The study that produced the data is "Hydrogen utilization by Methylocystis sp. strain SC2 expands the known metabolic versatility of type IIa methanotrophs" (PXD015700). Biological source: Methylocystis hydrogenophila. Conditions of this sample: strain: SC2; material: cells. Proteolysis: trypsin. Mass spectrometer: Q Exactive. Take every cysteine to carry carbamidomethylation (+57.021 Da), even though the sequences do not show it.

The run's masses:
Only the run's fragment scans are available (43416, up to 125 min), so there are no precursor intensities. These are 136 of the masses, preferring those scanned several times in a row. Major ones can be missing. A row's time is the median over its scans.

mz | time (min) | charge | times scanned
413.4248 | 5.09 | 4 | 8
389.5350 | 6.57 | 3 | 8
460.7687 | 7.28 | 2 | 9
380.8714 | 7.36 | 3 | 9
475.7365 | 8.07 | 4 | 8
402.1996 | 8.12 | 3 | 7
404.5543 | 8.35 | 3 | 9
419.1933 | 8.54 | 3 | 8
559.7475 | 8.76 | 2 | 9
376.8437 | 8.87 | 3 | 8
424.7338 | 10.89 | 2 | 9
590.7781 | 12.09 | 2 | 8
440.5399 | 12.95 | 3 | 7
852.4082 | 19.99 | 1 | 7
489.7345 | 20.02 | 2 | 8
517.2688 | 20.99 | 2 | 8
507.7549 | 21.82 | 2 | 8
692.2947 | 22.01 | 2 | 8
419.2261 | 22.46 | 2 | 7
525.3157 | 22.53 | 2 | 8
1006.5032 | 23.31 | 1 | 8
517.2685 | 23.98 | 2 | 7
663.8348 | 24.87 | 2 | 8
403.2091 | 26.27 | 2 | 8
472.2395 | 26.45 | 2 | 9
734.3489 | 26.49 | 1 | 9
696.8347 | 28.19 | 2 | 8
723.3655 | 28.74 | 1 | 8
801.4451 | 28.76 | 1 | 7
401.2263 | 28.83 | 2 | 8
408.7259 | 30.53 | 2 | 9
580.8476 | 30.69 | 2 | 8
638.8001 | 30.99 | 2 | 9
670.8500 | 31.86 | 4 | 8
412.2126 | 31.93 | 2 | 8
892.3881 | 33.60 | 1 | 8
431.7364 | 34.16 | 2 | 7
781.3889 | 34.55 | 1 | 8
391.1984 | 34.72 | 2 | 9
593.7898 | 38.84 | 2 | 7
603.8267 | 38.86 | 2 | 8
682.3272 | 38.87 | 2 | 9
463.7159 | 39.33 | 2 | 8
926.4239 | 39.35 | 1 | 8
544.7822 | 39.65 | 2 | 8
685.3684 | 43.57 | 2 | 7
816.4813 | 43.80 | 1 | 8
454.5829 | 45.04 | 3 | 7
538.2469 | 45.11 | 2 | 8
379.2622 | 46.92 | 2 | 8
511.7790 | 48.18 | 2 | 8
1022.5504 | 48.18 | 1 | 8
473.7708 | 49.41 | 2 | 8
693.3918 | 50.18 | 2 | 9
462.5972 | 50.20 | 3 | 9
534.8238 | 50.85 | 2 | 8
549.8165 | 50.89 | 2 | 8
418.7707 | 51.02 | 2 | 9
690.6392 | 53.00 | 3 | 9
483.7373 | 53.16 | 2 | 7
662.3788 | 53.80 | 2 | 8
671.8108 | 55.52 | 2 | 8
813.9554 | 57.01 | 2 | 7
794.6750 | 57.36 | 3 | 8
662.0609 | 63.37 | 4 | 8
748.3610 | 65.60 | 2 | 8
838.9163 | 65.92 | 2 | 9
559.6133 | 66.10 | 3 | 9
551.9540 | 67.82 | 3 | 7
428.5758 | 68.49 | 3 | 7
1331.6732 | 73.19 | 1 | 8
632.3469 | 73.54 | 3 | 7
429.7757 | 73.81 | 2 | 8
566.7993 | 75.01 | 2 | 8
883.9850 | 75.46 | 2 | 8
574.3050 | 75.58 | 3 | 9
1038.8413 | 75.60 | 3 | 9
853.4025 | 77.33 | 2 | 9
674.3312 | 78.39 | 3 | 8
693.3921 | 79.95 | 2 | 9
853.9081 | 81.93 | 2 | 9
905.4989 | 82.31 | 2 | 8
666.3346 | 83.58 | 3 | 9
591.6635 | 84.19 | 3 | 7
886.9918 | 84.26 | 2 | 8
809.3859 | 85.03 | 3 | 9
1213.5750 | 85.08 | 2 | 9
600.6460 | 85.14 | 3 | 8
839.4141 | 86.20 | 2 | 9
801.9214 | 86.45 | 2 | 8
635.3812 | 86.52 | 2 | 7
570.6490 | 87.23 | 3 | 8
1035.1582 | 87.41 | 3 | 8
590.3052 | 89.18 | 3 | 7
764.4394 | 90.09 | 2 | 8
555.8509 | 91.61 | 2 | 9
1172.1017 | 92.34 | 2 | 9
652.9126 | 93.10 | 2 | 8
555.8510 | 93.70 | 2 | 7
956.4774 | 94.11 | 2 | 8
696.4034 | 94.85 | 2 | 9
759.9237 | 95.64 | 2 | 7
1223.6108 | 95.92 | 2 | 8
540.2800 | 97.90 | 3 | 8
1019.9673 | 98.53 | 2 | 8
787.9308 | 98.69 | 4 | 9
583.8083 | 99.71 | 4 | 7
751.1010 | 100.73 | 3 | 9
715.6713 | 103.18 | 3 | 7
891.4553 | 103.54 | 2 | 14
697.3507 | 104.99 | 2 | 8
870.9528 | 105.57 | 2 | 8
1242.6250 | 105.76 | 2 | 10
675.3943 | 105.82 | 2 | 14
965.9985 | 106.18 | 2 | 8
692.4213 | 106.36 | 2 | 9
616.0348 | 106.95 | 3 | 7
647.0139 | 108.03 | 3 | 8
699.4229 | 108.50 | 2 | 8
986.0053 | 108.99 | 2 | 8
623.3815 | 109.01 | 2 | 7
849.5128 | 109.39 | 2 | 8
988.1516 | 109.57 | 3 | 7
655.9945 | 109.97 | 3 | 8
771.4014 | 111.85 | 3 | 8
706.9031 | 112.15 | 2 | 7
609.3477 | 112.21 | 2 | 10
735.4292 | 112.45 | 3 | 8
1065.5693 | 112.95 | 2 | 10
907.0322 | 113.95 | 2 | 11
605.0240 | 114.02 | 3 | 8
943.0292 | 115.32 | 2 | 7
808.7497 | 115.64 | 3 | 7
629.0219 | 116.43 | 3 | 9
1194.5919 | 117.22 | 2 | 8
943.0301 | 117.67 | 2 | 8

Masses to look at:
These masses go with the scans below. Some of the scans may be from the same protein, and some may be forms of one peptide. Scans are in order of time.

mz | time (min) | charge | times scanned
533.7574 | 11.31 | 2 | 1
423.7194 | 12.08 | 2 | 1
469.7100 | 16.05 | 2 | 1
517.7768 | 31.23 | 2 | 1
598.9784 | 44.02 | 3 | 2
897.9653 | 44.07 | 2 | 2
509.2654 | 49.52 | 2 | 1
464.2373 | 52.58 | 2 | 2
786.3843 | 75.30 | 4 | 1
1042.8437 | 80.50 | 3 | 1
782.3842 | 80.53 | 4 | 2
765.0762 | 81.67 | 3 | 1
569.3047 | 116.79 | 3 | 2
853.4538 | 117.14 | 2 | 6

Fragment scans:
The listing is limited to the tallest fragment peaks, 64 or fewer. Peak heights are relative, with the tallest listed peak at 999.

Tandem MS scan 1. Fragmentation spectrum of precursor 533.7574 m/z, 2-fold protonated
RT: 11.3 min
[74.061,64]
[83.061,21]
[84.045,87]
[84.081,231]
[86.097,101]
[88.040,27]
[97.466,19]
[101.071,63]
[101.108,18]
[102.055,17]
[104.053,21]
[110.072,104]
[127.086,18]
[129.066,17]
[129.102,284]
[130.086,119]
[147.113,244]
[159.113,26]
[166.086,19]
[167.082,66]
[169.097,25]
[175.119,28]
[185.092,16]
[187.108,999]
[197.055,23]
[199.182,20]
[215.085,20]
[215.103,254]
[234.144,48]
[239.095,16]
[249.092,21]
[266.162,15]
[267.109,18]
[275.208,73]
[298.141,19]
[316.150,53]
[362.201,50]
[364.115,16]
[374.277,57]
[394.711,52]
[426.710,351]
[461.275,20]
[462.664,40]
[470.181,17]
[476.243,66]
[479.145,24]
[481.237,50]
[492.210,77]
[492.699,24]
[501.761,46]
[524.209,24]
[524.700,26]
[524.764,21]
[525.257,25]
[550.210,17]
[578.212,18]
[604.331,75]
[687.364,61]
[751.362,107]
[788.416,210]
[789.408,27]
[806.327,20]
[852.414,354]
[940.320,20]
Leading candidate: DVTM(+15.99)DDVKK, probability 0.99
From: Cytochrome-c peroxidase (EHO51_08625, A0A3G8M7K4, Methylocystis rosea)
Annotated peaks: 187.108 = a2, 852.414 = y7, 426.710 = y7 2+, 129.102 = y1-H2O, 215.103 = b2, 147.113 = y1, 84.081 = immonium K-NH3, 788.416 = y7-CH4SO, 130.086 = y1-NH3, 751.362 = y6, 604.331 = y5, 275.208 = y2, 476.243 = y8 2+, 74.061 = immonium T, 687.364 = y6-CH4SO, 374.277 = y3, 316.150 = b3, 394.711 = y7-CH4SO 2+, 501.761 = precursor-CH4SO 2+, 88.040 = a1, 479.145 = internal-TM(+15.99)DD, 104.053 = immonium M, 249.092 = internal-TM(+15.99), 298.141 = b3-H2O, 101.108 = immonium K, 578.212 = b5, 364.115 = internal-TM(+15.99)D

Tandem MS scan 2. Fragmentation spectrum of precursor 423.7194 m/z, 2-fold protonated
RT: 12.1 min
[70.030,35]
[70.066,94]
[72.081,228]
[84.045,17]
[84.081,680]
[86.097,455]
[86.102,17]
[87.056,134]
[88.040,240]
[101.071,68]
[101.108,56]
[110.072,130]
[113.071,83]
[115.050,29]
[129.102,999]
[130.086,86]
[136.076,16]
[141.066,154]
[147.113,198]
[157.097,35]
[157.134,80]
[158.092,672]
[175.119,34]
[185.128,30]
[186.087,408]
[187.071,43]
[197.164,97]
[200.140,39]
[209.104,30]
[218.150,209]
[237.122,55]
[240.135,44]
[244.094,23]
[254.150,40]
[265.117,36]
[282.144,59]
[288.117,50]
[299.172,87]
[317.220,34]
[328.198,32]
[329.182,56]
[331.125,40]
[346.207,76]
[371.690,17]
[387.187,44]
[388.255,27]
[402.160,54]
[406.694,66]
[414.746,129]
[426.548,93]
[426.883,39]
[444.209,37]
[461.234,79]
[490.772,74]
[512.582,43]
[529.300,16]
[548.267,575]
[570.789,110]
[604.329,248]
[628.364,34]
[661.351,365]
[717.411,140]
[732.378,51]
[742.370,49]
Leading candidate: NAISDQAK, probability 0.99
From: Cytochrome-c peroxidase (EHO51_08625, A0A3G8M7K4, Methylocystis rosea)
Annotated peaks: 129.102 = y1-H2O, 84.081 = immonium K-NH3, 158.092 = a2, 548.267 = y5, 86.097 = immonium L/I, 186.087 = b2, 661.351 = y6, 88.040 = immonium D, 218.150 = y2, 147.113 = y1, 87.056 = a1, 299.172 = b3, 130.086 = y1-NH3, 157.134 = internal-AI-CO, 461.234 = y4, 346.207 = y3, 101.071 = immonium Q, 282.144 = b3-NH3, 329.182 = y3-NH3, 101.108 = immonium K, 402.160 = internal-SDQA, 387.187 = internal-AISD, 331.125 = internal-SDQ, 200.140 = y2-H2O, 444.209 = y4-NH3, 328.198 = y3-H2O, 185.128 = internal-AI, 244.094 = internal-DQ, 84.045 = immonium Q-NH3
Likely also present: KISEAVAK, charge 2, m/z 423.26; its peaks: 317.220 = y3, 388.255 = y4, 529.300 = b5, 604.329 = y6, 628.364 = b6, 717.411 = y7

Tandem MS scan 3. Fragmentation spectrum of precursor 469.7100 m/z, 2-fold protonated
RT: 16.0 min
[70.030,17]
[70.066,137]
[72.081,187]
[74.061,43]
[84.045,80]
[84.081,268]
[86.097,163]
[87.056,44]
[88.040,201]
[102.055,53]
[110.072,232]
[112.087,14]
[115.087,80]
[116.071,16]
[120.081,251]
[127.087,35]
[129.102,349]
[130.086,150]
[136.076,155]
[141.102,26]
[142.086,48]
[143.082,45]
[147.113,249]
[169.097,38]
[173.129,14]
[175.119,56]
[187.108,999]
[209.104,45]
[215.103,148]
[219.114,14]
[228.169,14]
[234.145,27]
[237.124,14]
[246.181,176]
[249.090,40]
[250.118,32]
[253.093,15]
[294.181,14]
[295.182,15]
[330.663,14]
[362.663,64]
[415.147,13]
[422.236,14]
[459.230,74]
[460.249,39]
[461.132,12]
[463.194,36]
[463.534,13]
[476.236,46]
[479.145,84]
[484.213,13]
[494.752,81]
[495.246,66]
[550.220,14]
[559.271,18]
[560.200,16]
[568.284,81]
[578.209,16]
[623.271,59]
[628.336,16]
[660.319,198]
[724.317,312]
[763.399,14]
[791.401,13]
Against scan 1, this peptide measures about 128.09 Da lighter. Recurring here: that scan's b2, b5 and y1. Moved by the same mass, divided by the ion's charge: that scan's y3 to 246.181 (y2 here), y5 to 476.236 (y4 here), y6 to 623.271 (y5 here), y7 to 724.317 (y6 here), y7 2+ to 362.663 (y6 2+ here).
Leading candidate: DVTM(+15.99)DDVK, probability 0.99
From: Cytochrome-c peroxidase (EHO51_08625, A0A3G8M7K4, Methylocystis rosea)
Annotated peaks: 187.108 = a2, 129.102 = y1-H2O, 724.317 = y6, 84.081 = immonium K-NH3, 147.113 = y1, 88.040 = a1, 660.319 = y6-CH4SO, 72.081 = immonium V, 246.181 = y2, 130.086 = y1-NH3, 215.103 = b2, 479.145 = internal-TM(+15.99)DD, 362.663 = y6 2+, 623.271 = y5, 476.236 = y4, 74.061 = immonium T, 249.090 = internal-TM(+15.99), 559.271 = y5-CH4SO, 578.209 = b5, 560.200 = b5-H2O, 550.220 = a5, 228.169 = y2-H2O, 330.663 = y6-CH4SO 2+

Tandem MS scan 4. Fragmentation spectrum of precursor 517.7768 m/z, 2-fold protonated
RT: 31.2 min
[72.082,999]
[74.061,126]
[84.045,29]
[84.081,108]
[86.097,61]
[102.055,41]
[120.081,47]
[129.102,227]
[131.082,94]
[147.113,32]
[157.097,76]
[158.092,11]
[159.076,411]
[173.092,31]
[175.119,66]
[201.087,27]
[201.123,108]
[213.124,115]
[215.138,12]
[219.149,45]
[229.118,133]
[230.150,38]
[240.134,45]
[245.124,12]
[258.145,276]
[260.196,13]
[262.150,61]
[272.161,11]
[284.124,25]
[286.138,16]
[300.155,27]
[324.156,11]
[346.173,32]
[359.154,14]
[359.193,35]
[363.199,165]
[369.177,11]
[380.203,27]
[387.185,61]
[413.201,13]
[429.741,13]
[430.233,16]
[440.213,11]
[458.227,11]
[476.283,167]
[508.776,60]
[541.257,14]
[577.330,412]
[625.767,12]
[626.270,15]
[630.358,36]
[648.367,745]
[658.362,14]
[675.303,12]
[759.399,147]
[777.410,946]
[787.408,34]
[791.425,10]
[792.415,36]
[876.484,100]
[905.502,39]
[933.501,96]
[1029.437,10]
Leading candidate: TGVEATITSR, probability 0.99
From: Integration host factor subunit alpha (F7D13_06130, A0ABX6EN82, Methylocystis rosea)
Annotated peaks: 72.082 = immonium V, 777.410 = y7, 648.367 = y6, 577.330 = y5, 159.076 = b2, 258.145 = b3, 129.102 = internal-GV-CO, 476.283 = y4, 363.199 = y3, 759.399 = y7-H2O, 229.118 = internal-VE, 74.061 = a1, 201.123 = internal-VE-CO, 876.484 = y8, 933.501 = y9, 131.082 = a2, 157.097 = internal-GV, 175.119 = y1, 86.097 = immonium L/I, 387.185 = b4, 262.150 = y2, 508.776 = precursor-H2O 2+, 240.134 = b3-H2O, 102.055 = immonium E, 230.150 = a3, 630.358 = y6-H2O, 359.193 = a4, 346.173 = y3-NH3, 173.092 = internal-AT, 84.045 = immonium E-H2O, 201.087 = internal-EA, 380.203 = y7-H2O 2+, 300.155 = internal-VEA, 286.138 = internal-GVE, 430.233 = y8-NH3 2+, 541.257 = b6-H2O, 429.741 = y8-H2O 2+, 215.138 = internal-TI, 245.124 = y2-NH3, 158.092 = y1-NH3, 440.213 = b5-H2O, 458.227 = b5, 369.177 = b4-H2O

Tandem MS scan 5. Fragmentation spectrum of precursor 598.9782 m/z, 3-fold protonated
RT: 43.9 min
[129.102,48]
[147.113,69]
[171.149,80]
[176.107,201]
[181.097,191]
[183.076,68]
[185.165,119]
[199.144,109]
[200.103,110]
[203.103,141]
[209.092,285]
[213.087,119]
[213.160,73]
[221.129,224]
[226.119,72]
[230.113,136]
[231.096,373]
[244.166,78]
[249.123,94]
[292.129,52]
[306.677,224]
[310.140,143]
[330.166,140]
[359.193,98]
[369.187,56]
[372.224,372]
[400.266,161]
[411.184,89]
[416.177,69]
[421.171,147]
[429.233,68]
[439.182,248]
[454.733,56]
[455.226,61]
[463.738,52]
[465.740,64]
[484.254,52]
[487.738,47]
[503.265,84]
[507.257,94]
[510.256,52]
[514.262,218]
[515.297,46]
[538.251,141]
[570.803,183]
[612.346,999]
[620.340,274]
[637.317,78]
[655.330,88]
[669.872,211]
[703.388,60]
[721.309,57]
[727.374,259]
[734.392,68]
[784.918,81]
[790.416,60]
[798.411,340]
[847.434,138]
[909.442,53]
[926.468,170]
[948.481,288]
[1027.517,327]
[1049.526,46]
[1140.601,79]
Leading candidate: EPTEVVITQADPDRPK, probability 0.99
From: Ribonuclease E (rne, A0ABX6EJU7, Methylocystis rosea)
Annotated peaks: 612.346 = y5, 231.096 = internal-TE, 798.411 = y7, 1027.517 = y9, 209.092 = b2-H2O, 620.340 = y11 2+, 727.374 = y6, 439.182 = b4-H2O, 306.677 = y5 2+, 514.262 = y9 2+, 669.872 = y12 2+, 570.803 = y10 2+, 926.468 = y8, 400.266 = y3, 310.140 = b3-H2O, 538.251 = b5-H2O, 203.103 = internal-TE-CO, 330.166 = internal-TEV, 230.113 = internal-TQ, 185.165 = internal-VI-CO, 213.087 = internal-DP, 200.103 = internal-QA, 199.144 = internal-VV, 655.330 = b6, 784.918 = y14 2+, 171.149 = internal-VV-CO, 1140.601 = y10, 244.166 = y2, 637.317 = b6-H2O, 213.160 = internal-VI, 416.177 = internal-TQAD, 147.113 = y1, 734.392 = y13 2+, 429.233 = internal-TEVV, 455.226 = y8-NH3 2+, 454.733 = y8-H2O 2+, 369.187 = internal-PDR, 909.442 = y8-NH3, 463.738 = y8 2+, 129.102 = y1-H2O, 515.297 = y4

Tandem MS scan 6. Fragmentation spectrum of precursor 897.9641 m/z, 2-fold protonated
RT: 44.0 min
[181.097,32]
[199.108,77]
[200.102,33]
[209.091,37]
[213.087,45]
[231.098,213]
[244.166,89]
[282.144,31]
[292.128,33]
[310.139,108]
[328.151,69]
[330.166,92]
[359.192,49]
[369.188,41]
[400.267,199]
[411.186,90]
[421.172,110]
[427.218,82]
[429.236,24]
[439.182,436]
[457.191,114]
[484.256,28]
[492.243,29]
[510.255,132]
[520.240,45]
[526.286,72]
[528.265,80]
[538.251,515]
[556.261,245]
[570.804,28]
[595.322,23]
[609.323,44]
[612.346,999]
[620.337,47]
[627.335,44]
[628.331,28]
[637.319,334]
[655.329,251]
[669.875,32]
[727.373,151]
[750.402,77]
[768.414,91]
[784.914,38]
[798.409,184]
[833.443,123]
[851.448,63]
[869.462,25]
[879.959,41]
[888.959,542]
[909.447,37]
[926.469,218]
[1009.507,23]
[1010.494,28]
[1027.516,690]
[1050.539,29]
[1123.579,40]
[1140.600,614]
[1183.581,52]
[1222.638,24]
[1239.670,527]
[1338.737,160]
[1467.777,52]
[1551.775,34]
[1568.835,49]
Same neutral mass as scan 5, in a different charge state and at about the same time. Shared peaks include scan 5's y7, y8, y9, y10, y10 2+, y11 2+, y12 2+ and y14 2+.
Leading candidate: EPTEVVITQADPDRPK, probability 0.99
From: Ribonuclease E (rne, A0ABX6EJU7, Methylocystis rosea)
Annotated peaks: 612.346 = y5, 1027.516 = y9, 1140.600 = y10, 888.959 = precursor-H2O 2+, 1239.670 = y11, 538.251 = b5-H2O, 439.182 = b4-H2O, 637.319 = b6-H2O, 655.329 = b6, 556.261 = b5, 926.469 = y8, 231.098 = internal-TE, 400.267 = y3, 798.409 = y7, 1338.737 = y12, 727.373 = y6, 833.443 = y15 2+, 457.191 = b4, 310.139 = b3-H2O, 330.166 = internal-TEV, 768.414 = b7, 244.166 = y2, 427.218 = internal-PTEV, 528.265 = a5, 199.108 = a2, 750.402 = b7-H2O, 526.286 = internal-PTEVV, 328.151 = b3, 851.448 = b8-H2O, 1183.581 = b11, 1467.777 = y13, 1568.835 = y14, 620.337 = y11 2+, 213.087 = internal-DP, 627.335 = a6, 369.188 = internal-PDR, 1123.579 = y10-NH3, 784.914 = y14 2+, 209.091 = b2-H2O, 909.447 = y8-NH3, 1551.775 = b14, 200.102 = internal-QA, 669.875 = y12 2+, 1050.539 = b10-H2O, 570.804 = y10 2+, 1010.494 = y9-NH3, 869.462 = b8, 429.236 = internal-TEVV, 1222.638 = y11-NH3, 595.322 = y5-NH3, 1009.507 = y9-H2O

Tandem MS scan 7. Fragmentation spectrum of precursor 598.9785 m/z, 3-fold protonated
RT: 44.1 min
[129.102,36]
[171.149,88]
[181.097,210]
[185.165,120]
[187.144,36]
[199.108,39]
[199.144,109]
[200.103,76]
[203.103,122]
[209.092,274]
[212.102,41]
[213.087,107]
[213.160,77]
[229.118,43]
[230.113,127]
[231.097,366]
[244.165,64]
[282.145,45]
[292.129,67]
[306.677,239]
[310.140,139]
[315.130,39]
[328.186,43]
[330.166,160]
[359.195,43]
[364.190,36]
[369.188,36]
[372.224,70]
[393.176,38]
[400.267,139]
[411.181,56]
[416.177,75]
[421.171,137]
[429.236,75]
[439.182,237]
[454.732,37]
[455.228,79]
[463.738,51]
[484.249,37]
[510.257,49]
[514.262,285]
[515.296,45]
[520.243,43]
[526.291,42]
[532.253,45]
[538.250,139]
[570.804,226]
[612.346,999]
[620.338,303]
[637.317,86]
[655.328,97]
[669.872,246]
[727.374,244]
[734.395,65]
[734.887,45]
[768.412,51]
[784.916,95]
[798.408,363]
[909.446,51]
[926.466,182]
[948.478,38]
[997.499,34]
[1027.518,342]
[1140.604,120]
Same neutral mass as scan 6, in a different charge state and at about the same time. Recurring here: scan 6's y7, y8, y9, y10, y10 2+, y11 2+, y12 2+ and y14 2+.
Leading candidate: EPTEVVITQADPDRPK, probability 0.99
From: Ribonuclease E (rne, A0ABX6EJU7, Methylocystis rosea)
Annotated peaks: 612.346 = y5, 231.097 = internal-TE, 798.408 = y7, 1027.518 = y9, 620.338 = y11 2+, 514.262 = y9 2+, 209.092 = b2-H2O, 669.872 = y12 2+, 727.374 = y6, 306.677 = y5 2+, 439.182 = b4-H2O, 570.804 = y10 2+, 926.466 = y8, 330.166 = internal-TEV, 538.250 = b5-H2O, 310.140 = b3-H2O, 400.267 = y3, 230.113 = internal-TQ, 203.103 = internal-TE-CO, 185.165 = internal-VI-CO, 1140.604 = y10, 199.144 = internal-VV, 213.087 = internal-DP, 655.328 = b6, 784.916 = y14 2+, 171.149 = internal-VV-CO, 637.317 = b6-H2O, 455.228 = y8-NH3 2+, 213.160 = internal-VI, 200.103 = internal-QA, 429.236 = internal-TEVV, 416.177 = internal-TQAD, 734.395 = y13 2+, 244.165 = y2, 909.446 = y8-NH3, 463.738 = y8 2+, 768.412 = b7, 515.296 = y4, 328.186 = internal-EVV, 229.118 = internal-EV, 526.291 = internal-PTEVV, 212.102 = internal-TQ-H2O, 199.108 = a2, 315.130 = internal-QAD, 454.732 = y8-H2O 2+, 129.102 = y1-H2O, 364.190 = y6 2+, 369.188 = internal-PDR

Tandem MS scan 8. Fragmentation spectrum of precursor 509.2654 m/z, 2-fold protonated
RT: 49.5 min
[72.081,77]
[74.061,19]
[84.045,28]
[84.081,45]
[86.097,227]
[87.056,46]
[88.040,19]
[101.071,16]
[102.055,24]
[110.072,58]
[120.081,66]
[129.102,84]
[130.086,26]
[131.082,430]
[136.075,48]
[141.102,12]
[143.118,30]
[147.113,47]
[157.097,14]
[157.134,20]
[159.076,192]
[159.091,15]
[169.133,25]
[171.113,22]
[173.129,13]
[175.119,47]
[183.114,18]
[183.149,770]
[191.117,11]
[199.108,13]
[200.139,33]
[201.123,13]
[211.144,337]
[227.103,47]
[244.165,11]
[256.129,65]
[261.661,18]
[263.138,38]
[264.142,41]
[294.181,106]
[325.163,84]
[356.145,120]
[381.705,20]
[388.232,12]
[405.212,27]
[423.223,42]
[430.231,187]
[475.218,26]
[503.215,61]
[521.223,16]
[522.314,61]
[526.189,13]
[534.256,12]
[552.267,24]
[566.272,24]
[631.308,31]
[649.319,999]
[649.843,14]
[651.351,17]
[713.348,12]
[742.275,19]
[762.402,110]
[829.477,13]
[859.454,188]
Leading candidate: SAPLPEEFK, probability 0.99
From: Ribonuclease E (rne, A0ABX6EJU7, Methylocystis rosea)
Annotated peaks: 649.319 = y5, 183.149 = internal-PL-CO, 131.082 = a2, 211.144 = internal-PL, 86.097 = immonium L/I, 159.076 = b2, 859.454 = y7, 430.231 = y7 2+, 356.145 = internal-PEE, 762.402 = y6, 294.181 = y2, 325.163 = y5 2+, 129.102 = y1-H2O, 120.081 = immonium F, 256.129 = b3, 503.215 = internal-PEEF, 227.103 = internal-PE, 147.113 = y1, 84.081 = immonium K-NH3, 423.223 = y3, 631.308 = y5-H2O, 84.045 = immonium E-H2O, 405.212 = y3-H2O, 130.086 = y1-NH3, 102.055 = immonium E, 552.267 = y4, 381.705 = y6 2+, 199.108 = internal-PE-CO, 713.348 = internal-PLPEEF, 534.256 = y4-H2O

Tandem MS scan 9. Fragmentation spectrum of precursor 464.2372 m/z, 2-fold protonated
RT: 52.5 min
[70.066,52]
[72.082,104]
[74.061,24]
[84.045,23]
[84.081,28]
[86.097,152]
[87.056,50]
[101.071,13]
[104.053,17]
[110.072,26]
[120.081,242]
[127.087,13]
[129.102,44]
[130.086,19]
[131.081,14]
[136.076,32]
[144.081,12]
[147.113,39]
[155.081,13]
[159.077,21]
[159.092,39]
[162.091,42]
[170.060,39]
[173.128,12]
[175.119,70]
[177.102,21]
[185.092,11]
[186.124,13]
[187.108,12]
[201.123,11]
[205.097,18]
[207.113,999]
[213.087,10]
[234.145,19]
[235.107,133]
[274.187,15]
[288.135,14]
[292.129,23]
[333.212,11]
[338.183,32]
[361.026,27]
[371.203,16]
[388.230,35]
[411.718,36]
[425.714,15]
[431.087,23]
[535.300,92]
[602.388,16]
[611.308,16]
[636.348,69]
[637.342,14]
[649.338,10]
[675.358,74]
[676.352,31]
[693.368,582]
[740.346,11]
Leading candidate: SFGTFNVR, probability 0.99
From: Integration host factor subunit alpha (F7D13_06130, A0ABX6EN82, Methylocystis rosea)
Annotated peaks: 207.113 = a2, 693.368 = y6, 120.081 = immonium F, 235.107 = b2, 72.082 = immonium V, 535.300 = y4, 675.358 = y6-H2O, 175.119 = y1, 636.348 = y5, 87.056 = immonium N, 411.718 = y7-H2O 2+, 388.230 = y3, 338.183 = y6-H2O 2+, 74.061 = immonium T, 292.129 = b3, 177.102 = internal-FG-CO, 159.077 = internal-GT, 205.097 = internal-FG, 371.203 = y3-NH3, 274.187 = y2, 131.081 = internal-GT-CO

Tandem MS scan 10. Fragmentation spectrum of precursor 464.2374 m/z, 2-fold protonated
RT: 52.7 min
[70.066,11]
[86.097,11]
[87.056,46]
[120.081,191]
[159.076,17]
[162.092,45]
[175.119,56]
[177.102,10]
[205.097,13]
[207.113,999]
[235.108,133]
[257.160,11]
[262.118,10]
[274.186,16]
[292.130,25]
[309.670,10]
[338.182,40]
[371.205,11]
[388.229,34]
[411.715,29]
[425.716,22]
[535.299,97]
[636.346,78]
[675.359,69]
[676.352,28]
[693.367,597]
Same precursor as scan 9 and at about the same time. Recurring here: scan 9's b2, b3, y1, y2, y3, y4, y5 and y6.
Leading candidate: SFGTFNVR, probability 0.99
From: Integration host factor subunit alpha (F7D13_06130, A0ABX6EN82, Methylocystis rosea)
Annotated peaks: 207.113 = a2, 693.367 = y6, 120.081 = immonium F, 235.108 = b2, 535.299 = y4, 636.346 = y5, 675.359 = y6-H2O, 175.119 = y1, 87.056 = immonium N, 338.182 = y6-H2O 2+, 388.229 = y3, 411.715 = y7-H2O 2+, 292.130 = b3, 159.076 = internal-GT, 274.186 = y2, 205.097 = internal-FG, 257.160 = y2-NH3, 371.205 = y3-NH3, 262.118 = internal-FN, 309.670 = y5-H2O 2+, 177.102 = internal-FG-CO

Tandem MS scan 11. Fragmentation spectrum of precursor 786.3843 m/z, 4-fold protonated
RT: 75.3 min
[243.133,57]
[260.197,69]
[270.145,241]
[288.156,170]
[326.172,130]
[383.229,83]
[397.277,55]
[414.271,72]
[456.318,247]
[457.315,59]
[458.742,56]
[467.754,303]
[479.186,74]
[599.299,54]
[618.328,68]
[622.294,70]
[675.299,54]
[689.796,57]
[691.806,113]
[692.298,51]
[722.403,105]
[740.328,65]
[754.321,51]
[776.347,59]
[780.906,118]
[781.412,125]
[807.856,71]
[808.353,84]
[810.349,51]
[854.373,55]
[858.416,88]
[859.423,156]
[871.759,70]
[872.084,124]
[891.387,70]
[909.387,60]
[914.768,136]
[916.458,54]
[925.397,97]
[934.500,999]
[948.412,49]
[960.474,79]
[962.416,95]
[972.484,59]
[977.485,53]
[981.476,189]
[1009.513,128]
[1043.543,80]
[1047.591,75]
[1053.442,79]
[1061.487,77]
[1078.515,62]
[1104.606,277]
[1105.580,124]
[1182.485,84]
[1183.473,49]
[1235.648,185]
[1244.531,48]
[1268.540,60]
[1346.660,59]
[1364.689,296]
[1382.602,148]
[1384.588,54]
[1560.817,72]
Leading candidate: SISLEDQSQHPM(+15.99)VNPVEMGLPDHEPVLK, probability 0.90
From: Cytochrome-c peroxidase (EHO51_08625, A0A3G8M7K4, Methylocystis rosea)
Annotated peaks: 934.500 = y8, 467.754 = y8 2+, 1364.689 = y12, 1104.606 = y10, 456.318 = y4, 270.145 = b3-H2O, 981.476 = y26 3+, 1235.648 = y11, 288.156 = b3, 914.768 = y24 3+, 326.172 = internal-PVE, 1009.513 = y18 2+, 781.412 = y14 2+ isotope, 780.906 = y14 2+, 383.229 = b4-H2O, 1047.591 = y9, 479.186 = internal-PDHE, 1560.817 = y14, 871.759 = y23 3+, 260.197 = y2, 618.328 = y11 2+, 243.133 = internal-LE

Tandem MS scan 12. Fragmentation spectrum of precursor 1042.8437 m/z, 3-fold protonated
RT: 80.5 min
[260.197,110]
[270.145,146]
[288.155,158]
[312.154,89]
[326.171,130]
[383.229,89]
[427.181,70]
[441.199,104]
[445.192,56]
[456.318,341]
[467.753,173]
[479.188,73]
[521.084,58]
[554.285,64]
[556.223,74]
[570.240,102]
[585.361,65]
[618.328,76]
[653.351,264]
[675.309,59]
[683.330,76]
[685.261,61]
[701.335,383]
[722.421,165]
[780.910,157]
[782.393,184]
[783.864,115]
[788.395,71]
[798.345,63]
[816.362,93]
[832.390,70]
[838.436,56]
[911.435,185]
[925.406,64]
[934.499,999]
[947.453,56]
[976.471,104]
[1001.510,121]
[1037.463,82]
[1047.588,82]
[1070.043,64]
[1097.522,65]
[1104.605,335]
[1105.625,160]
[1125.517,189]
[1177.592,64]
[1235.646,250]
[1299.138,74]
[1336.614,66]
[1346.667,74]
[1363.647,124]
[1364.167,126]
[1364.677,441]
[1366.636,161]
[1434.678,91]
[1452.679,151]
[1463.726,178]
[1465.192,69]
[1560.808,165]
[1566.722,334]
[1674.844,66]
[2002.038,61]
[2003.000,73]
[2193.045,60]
Relative to scan 11, this peptide measures about 16.00 Da lighter. Recurring here: that scan's y8 2+, y9, y10, y11, y11 2+, y12, y14 and y14 2+. Moved by the same mass, divided by the ion's charge: scan 11's y18 2+ to 1001.510.
Leading candidate: SISLEDQSQHPMVNPVEMGLPDHEPVLK, probability 0.99
From: Cytochrome-c peroxidase (EHO51_08625, A0A3G8M7K4, Methylocystis rosea)
Annotated peaks: 934.499 = y8, 1364.677 = y12, 456.318 = y4, 1104.605 = y10, 1566.722 = b14, 1235.646 = y11, 1125.517 = b10, 467.753 = y8 2+, 1560.808 = y14, 722.421 = y6, 288.155 = b3, 780.910 = y14 2+, 1452.679 = b13, 270.145 = b3-H2O, 326.171 = internal-PVE, 1363.647 = y24 2+, 1001.510 = y18 2+, 783.864 = b14 2+, 260.197 = y2, 1434.678 = b13-H2O, 383.229 = b4-H2O, 1047.588 = y9, 618.328 = y11 2+, 1299.138 = y23 2+, 1346.667 = y12-H2O, 479.188 = internal-PDHE, 832.390 = b15 2+, 1674.844 = y15, 585.361 = y5, 1097.522 = a10, 1070.043 = y19 2+, 1177.592 = y21 2+, 2193.045 = b20, 675.309 = internal-PDHEPV, 445.192 = internal-SLED

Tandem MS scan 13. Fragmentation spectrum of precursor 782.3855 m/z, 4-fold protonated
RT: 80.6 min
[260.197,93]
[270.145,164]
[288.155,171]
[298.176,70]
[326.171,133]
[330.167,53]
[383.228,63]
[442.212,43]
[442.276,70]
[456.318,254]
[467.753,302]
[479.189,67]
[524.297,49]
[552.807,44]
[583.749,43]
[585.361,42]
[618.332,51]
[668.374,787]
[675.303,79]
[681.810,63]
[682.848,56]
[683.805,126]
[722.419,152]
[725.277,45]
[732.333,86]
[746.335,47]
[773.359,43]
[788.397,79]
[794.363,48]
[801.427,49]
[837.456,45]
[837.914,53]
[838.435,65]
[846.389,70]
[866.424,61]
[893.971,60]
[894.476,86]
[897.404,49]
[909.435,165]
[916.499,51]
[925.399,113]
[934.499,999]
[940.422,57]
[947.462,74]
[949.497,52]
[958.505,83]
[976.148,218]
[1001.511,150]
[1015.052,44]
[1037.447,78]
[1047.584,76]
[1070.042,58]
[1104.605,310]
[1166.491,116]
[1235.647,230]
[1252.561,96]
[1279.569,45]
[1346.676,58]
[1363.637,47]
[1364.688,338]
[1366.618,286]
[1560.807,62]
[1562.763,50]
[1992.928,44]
Same neutral mass as scan 12, in a different charge state and at about the same time. The peaks in common include that scan's y10, y11, y11 2+, y12, y14, y18 2+, y19 2+ and y24 2+.
Leading candidate: SISLEDQSQHPMVNPVEMGLPDHEPVLK, probability 0.99
From: Cytochrome-c peroxidase (EHO51_08625, A0A3G8M7K4, Methylocystis rosea)
Annotated peaks: 934.499 = y8, 1364.688 = y12, 1104.605 = y10, 467.753 = y8 2+, 456.318 = y4, 1235.647 = y11, 976.148 = y26 3+, 288.155 = b3, 909.435 = y24 3+, 270.145 = b3-H2O, 722.419 = y6, 1001.511 = y18 2+, 326.171 = internal-PVE, 260.197 = y2, 1047.584 = y9, 479.189 = internal-PDHE, 383.228 = b4-H2O, 1560.807 = y14, 866.424 = y23 3+, 1070.042 = y19 2+, 1346.676 = y12-H2O, 682.848 = y12 2+, 330.167 = internal-SLE, 618.332 = y11 2+, 524.297 = y9 2+, 1363.637 = y24 2+, 552.807 = y10 2+, 442.212 = internal-PMVN, 585.361 = y5

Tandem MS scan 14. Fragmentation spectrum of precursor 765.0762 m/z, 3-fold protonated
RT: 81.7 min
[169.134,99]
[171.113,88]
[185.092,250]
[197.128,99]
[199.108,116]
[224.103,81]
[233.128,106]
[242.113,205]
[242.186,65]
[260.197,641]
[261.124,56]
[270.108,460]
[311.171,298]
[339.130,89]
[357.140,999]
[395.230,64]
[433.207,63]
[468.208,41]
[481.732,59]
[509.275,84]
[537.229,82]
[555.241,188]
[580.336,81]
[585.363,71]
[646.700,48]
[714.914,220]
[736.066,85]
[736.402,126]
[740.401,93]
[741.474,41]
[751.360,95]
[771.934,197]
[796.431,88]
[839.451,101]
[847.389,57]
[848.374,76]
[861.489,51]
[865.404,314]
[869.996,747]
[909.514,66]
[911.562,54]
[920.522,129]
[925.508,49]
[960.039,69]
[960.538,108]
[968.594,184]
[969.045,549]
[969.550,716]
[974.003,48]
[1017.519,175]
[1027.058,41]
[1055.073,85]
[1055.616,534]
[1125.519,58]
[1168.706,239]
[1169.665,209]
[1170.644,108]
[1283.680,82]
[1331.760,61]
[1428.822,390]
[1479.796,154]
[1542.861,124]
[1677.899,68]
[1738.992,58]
Leading candidate: SPGDPTPVNPYLSGGIRPLDLK, probability 0.95
From: Cytochrome-c peroxidase (EHO51_08625, A0A3G8M7K4, Methylocystis rosea)
Annotated peaks: 357.140 = b4, 869.996 = y16 2+, 969.550 = y18 2+ isotope, 260.197 = y2, 969.045 = y18 2+, 1055.616 = y10, 270.108 = internal-PGD, 1428.822 = y13, 865.404 = b9, 311.171 = internal-PVN, 185.092 = b2, 1168.706 = y11, 714.914 = y13 2+, 242.113 = b3, 771.934 = y14 2+, 555.241 = b6, 968.594 = y9, 1017.519 = b20 2+, 920.522 = y17 2+, 736.402 = y21 3+ isotope, 1542.861 = y14, 199.108 = internal-PT, 960.538 = y18-NH3 2+, 233.128 = internal-PY-CO, 197.128 = internal-PV, 169.134 = internal-PV-CO, 751.360 = b8, 339.130 = b4-H2O, 171.113 = internal-GI, 1055.073 = y20 2+, 736.066 = y21 3+, 509.275 = internal-PTPVN, 537.229 = b6-H2O, 224.103 = b3-H2O, 848.374 = b9-NH3, 585.363 = y5, 960.039 = y18-H2O 2+, 242.186 = y2-H2O, 395.230 = internal-PTPV, 1331.760 = y12, 1738.992 = y16, 1125.519 = b11, 847.389 = b9-H2O, 261.124 = internal-PY, 911.562 = y8, 861.489 = y16-NH3 2+, 468.208 = internal-PGDPT

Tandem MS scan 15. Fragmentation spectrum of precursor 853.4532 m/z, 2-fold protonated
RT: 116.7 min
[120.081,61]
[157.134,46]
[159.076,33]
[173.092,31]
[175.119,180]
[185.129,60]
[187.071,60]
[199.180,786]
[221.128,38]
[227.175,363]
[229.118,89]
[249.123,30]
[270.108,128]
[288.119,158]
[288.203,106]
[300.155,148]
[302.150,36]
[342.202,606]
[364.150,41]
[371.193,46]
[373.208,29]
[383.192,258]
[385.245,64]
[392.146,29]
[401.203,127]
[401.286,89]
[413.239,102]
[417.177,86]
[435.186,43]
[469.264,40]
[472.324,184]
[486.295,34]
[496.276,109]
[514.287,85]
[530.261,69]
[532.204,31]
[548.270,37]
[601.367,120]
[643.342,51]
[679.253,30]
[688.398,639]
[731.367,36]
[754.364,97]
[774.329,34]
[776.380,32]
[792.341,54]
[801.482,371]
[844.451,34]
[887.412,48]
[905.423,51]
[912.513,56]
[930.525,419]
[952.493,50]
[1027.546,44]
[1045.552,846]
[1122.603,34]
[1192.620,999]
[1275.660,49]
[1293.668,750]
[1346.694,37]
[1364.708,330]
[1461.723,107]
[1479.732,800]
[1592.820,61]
Leading candidate: ILDATFDEISEALLR, probability 0.99
From: Integration host factor subunit alpha (F7D13_06130, A0ABX6EN82, Methylocystis rosea)
Annotated peaks: 1192.620 = y10, 1045.552 = y9, 1479.732 = y13, 199.180 = a2, 1293.668 = y11, 688.398 = y6, 342.202 = b3, 930.525 = y8, 801.482 = y7, 227.175 = b2, 1364.708 = y12, 472.324 = y4, 175.119 = y1, 288.119 = internal-DAT, 300.155 = internal-LDA, 270.108 = internal-DAT-H2O, 401.203 = internal-LDAT, 601.367 = y5, 496.276 = b5-H2O, 1461.723 = y13-H2O, 288.203 = y2, 413.239 = b4, 401.286 = y3, 229.118 = internal-LD, 514.287 = b5, 385.245 = a4, 120.081 = immonium F, 1592.820 = y14, 185.129 = internal-AL, 187.071 = internal-DA, 912.513 = y8-H2O, 905.423 = b8, 643.342 = b6-H2O, 1275.660 = y11-H2O, 887.412 = b8-H2O, 157.134 = internal-AL-CO, 1027.546 = y9-H2O, 435.186 = internal-DATF, 364.150 = internal-TFD, 221.128 = internal-TF-CO, 1346.694 = y12-H2O, 731.367 = y13-H2O 2+, 486.295 = a5, 844.451 = precursor-H2O 2+, 159.076 = internal-DA-CO, 776.380 = b7, 173.092 = internal-AT, 249.123 = internal-TF, 392.146 = internal-FDE

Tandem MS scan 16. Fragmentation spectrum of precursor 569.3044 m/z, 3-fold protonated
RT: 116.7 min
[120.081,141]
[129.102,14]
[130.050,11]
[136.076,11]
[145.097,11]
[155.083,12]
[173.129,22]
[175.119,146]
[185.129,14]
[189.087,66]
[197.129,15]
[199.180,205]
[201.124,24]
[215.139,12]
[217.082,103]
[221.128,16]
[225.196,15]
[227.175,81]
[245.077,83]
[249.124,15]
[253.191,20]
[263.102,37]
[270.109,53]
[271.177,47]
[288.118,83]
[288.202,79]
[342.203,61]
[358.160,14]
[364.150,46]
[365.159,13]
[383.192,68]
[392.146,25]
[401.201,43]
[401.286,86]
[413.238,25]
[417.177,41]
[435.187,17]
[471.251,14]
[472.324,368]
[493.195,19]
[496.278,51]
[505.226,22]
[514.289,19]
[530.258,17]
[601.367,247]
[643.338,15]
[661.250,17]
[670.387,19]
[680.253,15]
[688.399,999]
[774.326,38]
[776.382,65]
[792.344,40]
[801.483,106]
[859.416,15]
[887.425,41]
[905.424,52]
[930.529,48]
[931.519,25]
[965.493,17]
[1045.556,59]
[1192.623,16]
The same neutral mass as scan 15, in a different charge state and at about the same time. The peaks in common include that scan's y3, y4, y5, y6, y7, y8, y9 and y10.
Leading candidate: ILDATFDEISEALLR, probability 0.99
From: Integration host factor subunit alpha (F7D13_06130, A0ABX6EN82, Methylocystis rosea)
Annotated peaks: 688.399 = y6, 472.324 = y4, 601.367 = y5, 199.180 = a2, 175.119 = y1, 120.081 = immonium F, 801.483 = y7, 217.082 = internal-SE, 401.286 = y3, 245.077 = internal-DE, 288.118 = internal-DAT, 227.175 = b2, 288.202 = y2, 189.087 = internal-SE-CO, 776.382 = b7, 342.203 = b3, 1045.556 = y9, 270.109 = internal-DAT-H2O, 905.424 = b8, 496.278 = b5-H2O, 930.529 = y8, 271.177 = y2-NH3, 364.150 = internal-TFD, 401.201 = internal-LDAT, 263.102 = internal-FD, 413.238 = b4, 392.146 = internal-FDE, 201.124 = internal-IS, 173.129 = internal-IS-CO, 505.226 = internal-FDEI, 670.387 = y6-H2O, 514.289 = b5, 493.195 = internal-TFDE, 435.187 = internal-DATF, 1192.623 = y10, 221.128 = internal-TF-CO, 643.338 = b6-H2O, 249.124 = internal-TF, 358.160 = internal-DEI, 185.129 = internal-AL

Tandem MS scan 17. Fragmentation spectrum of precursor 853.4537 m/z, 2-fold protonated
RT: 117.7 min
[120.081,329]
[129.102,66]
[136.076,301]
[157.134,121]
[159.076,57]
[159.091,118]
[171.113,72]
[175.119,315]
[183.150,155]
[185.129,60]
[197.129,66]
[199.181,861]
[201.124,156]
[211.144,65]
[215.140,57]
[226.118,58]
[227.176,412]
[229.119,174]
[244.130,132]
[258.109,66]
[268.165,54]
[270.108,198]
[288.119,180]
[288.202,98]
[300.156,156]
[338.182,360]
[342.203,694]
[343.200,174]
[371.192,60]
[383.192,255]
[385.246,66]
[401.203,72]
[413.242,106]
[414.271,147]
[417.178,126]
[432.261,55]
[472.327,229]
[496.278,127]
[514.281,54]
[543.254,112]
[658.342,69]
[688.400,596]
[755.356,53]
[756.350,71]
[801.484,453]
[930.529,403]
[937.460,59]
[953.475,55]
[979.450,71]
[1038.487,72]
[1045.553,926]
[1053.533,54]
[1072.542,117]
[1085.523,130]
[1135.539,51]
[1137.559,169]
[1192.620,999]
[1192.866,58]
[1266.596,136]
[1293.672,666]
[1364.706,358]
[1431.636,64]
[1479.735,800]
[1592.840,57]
Same precursor as scan 15. Shared peaks include that scan's y6, y7, y8, y9, y10, y11, y12 and y13.
Leading candidate: ILDATFDEISEALLR, probability 0.99
From: Integration host factor subunit alpha (F7D13_06130, A0ABX6EN82, Methylocystis rosea)
Annotated peaks: 1192.620 = y10, 1045.553 = y9, 199.181 = a2, 1479.735 = y13, 342.203 = b3, 1293.672 = y11, 688.400 = y6, 801.484 = y7, 227.176 = b2, 930.529 = y8, 1364.706 = y12, 120.081 = immonium F, 175.119 = y1, 472.327 = y4, 270.108 = internal-DAT-H2O, 288.119 = internal-DAT, 229.119 = internal-LD, 300.156 = internal-LDA, 201.124 = internal-IS, 496.278 = b5-H2O, 157.134 = internal-AL-CO, 413.242 = b4, 288.202 = y2, 401.203 = internal-LDAT, 385.246 = a4, 185.129 = internal-AL

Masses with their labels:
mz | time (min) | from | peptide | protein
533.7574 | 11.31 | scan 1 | DVTM(+15.99)DDVKK | Cytochrome-c peroxidase (A0A3G8M7K4)
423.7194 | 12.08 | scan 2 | NAISDQAK | Cytochrome-c peroxidase (A0A3G8M7K4)
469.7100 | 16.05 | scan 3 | DVTM(+15.99)DDVK | Cytochrome-c peroxidase (A0A3G8M7K4)
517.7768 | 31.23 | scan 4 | TGVEATITSR | Integration host factor subunit alpha (A0ABX6EN82)
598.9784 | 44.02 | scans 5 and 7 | EPTEVVITQADPDRPK | rne
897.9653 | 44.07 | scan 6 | EPTEVVITQADPDRPK | rne
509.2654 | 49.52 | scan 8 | SAPLPEEFK | rne
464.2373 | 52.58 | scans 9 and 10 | SFGTFNVR | Integration host factor subunit alpha (A0ABX6EN82)
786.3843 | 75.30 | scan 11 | SISLEDQSQHPM(+15.99)VNPVEMGLPDHEPVLK | Cytochrome-c peroxidase (A0A3G8M7K4)
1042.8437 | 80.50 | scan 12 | SISLEDQSQHPMVNPVEMGLPDHEPVLK | Cytochrome-c peroxidase (A0A3G8M7K4)
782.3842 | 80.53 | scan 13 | SISLEDQSQHPMVNPVEMGLPDHEPVLK | Cytochrome-c peroxidase (A0A3G8M7K4)
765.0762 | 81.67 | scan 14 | SPGDPTPVNPYLSGGIRPLDLK | Cytochrome-c peroxidase (A0A3G8M7K4)
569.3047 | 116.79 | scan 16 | ILDATFDEISEALLR | Integration host factor subunit alpha (A0ABX6EN82)
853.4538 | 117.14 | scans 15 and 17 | ILDATFDEISEALLR | Integration host factor subunit alpha (A0ABX6EN82)

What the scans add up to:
- Scans 1, 2, 3, 11, 12, 13 and 14: 5 peptides of Cytochrome-c peroxidase (EHO51_08625, A0A3G8M7K4, Methylocystis rosea). These scans cover residues 121-148, 170-178, 204-211 and 336-357 of its 382 residues.
- Scans 4, 9, 10, 15, 16 and 17: 3 peptides of Integration host factor subunit alpha (F7D13_06130, A0ABX6EN82, Methylocystis rosea). These scans cover residues 35-49, 57-64 and 76-85 of its 110 residues.
- Scans 5, 6, 7 and 8: 2 peptides of Ribonuclease E (rne, A0ABX6EJU7, Methylocystis rosea). These scans cover residues 880-888 and 972-987 of its 1001 residues.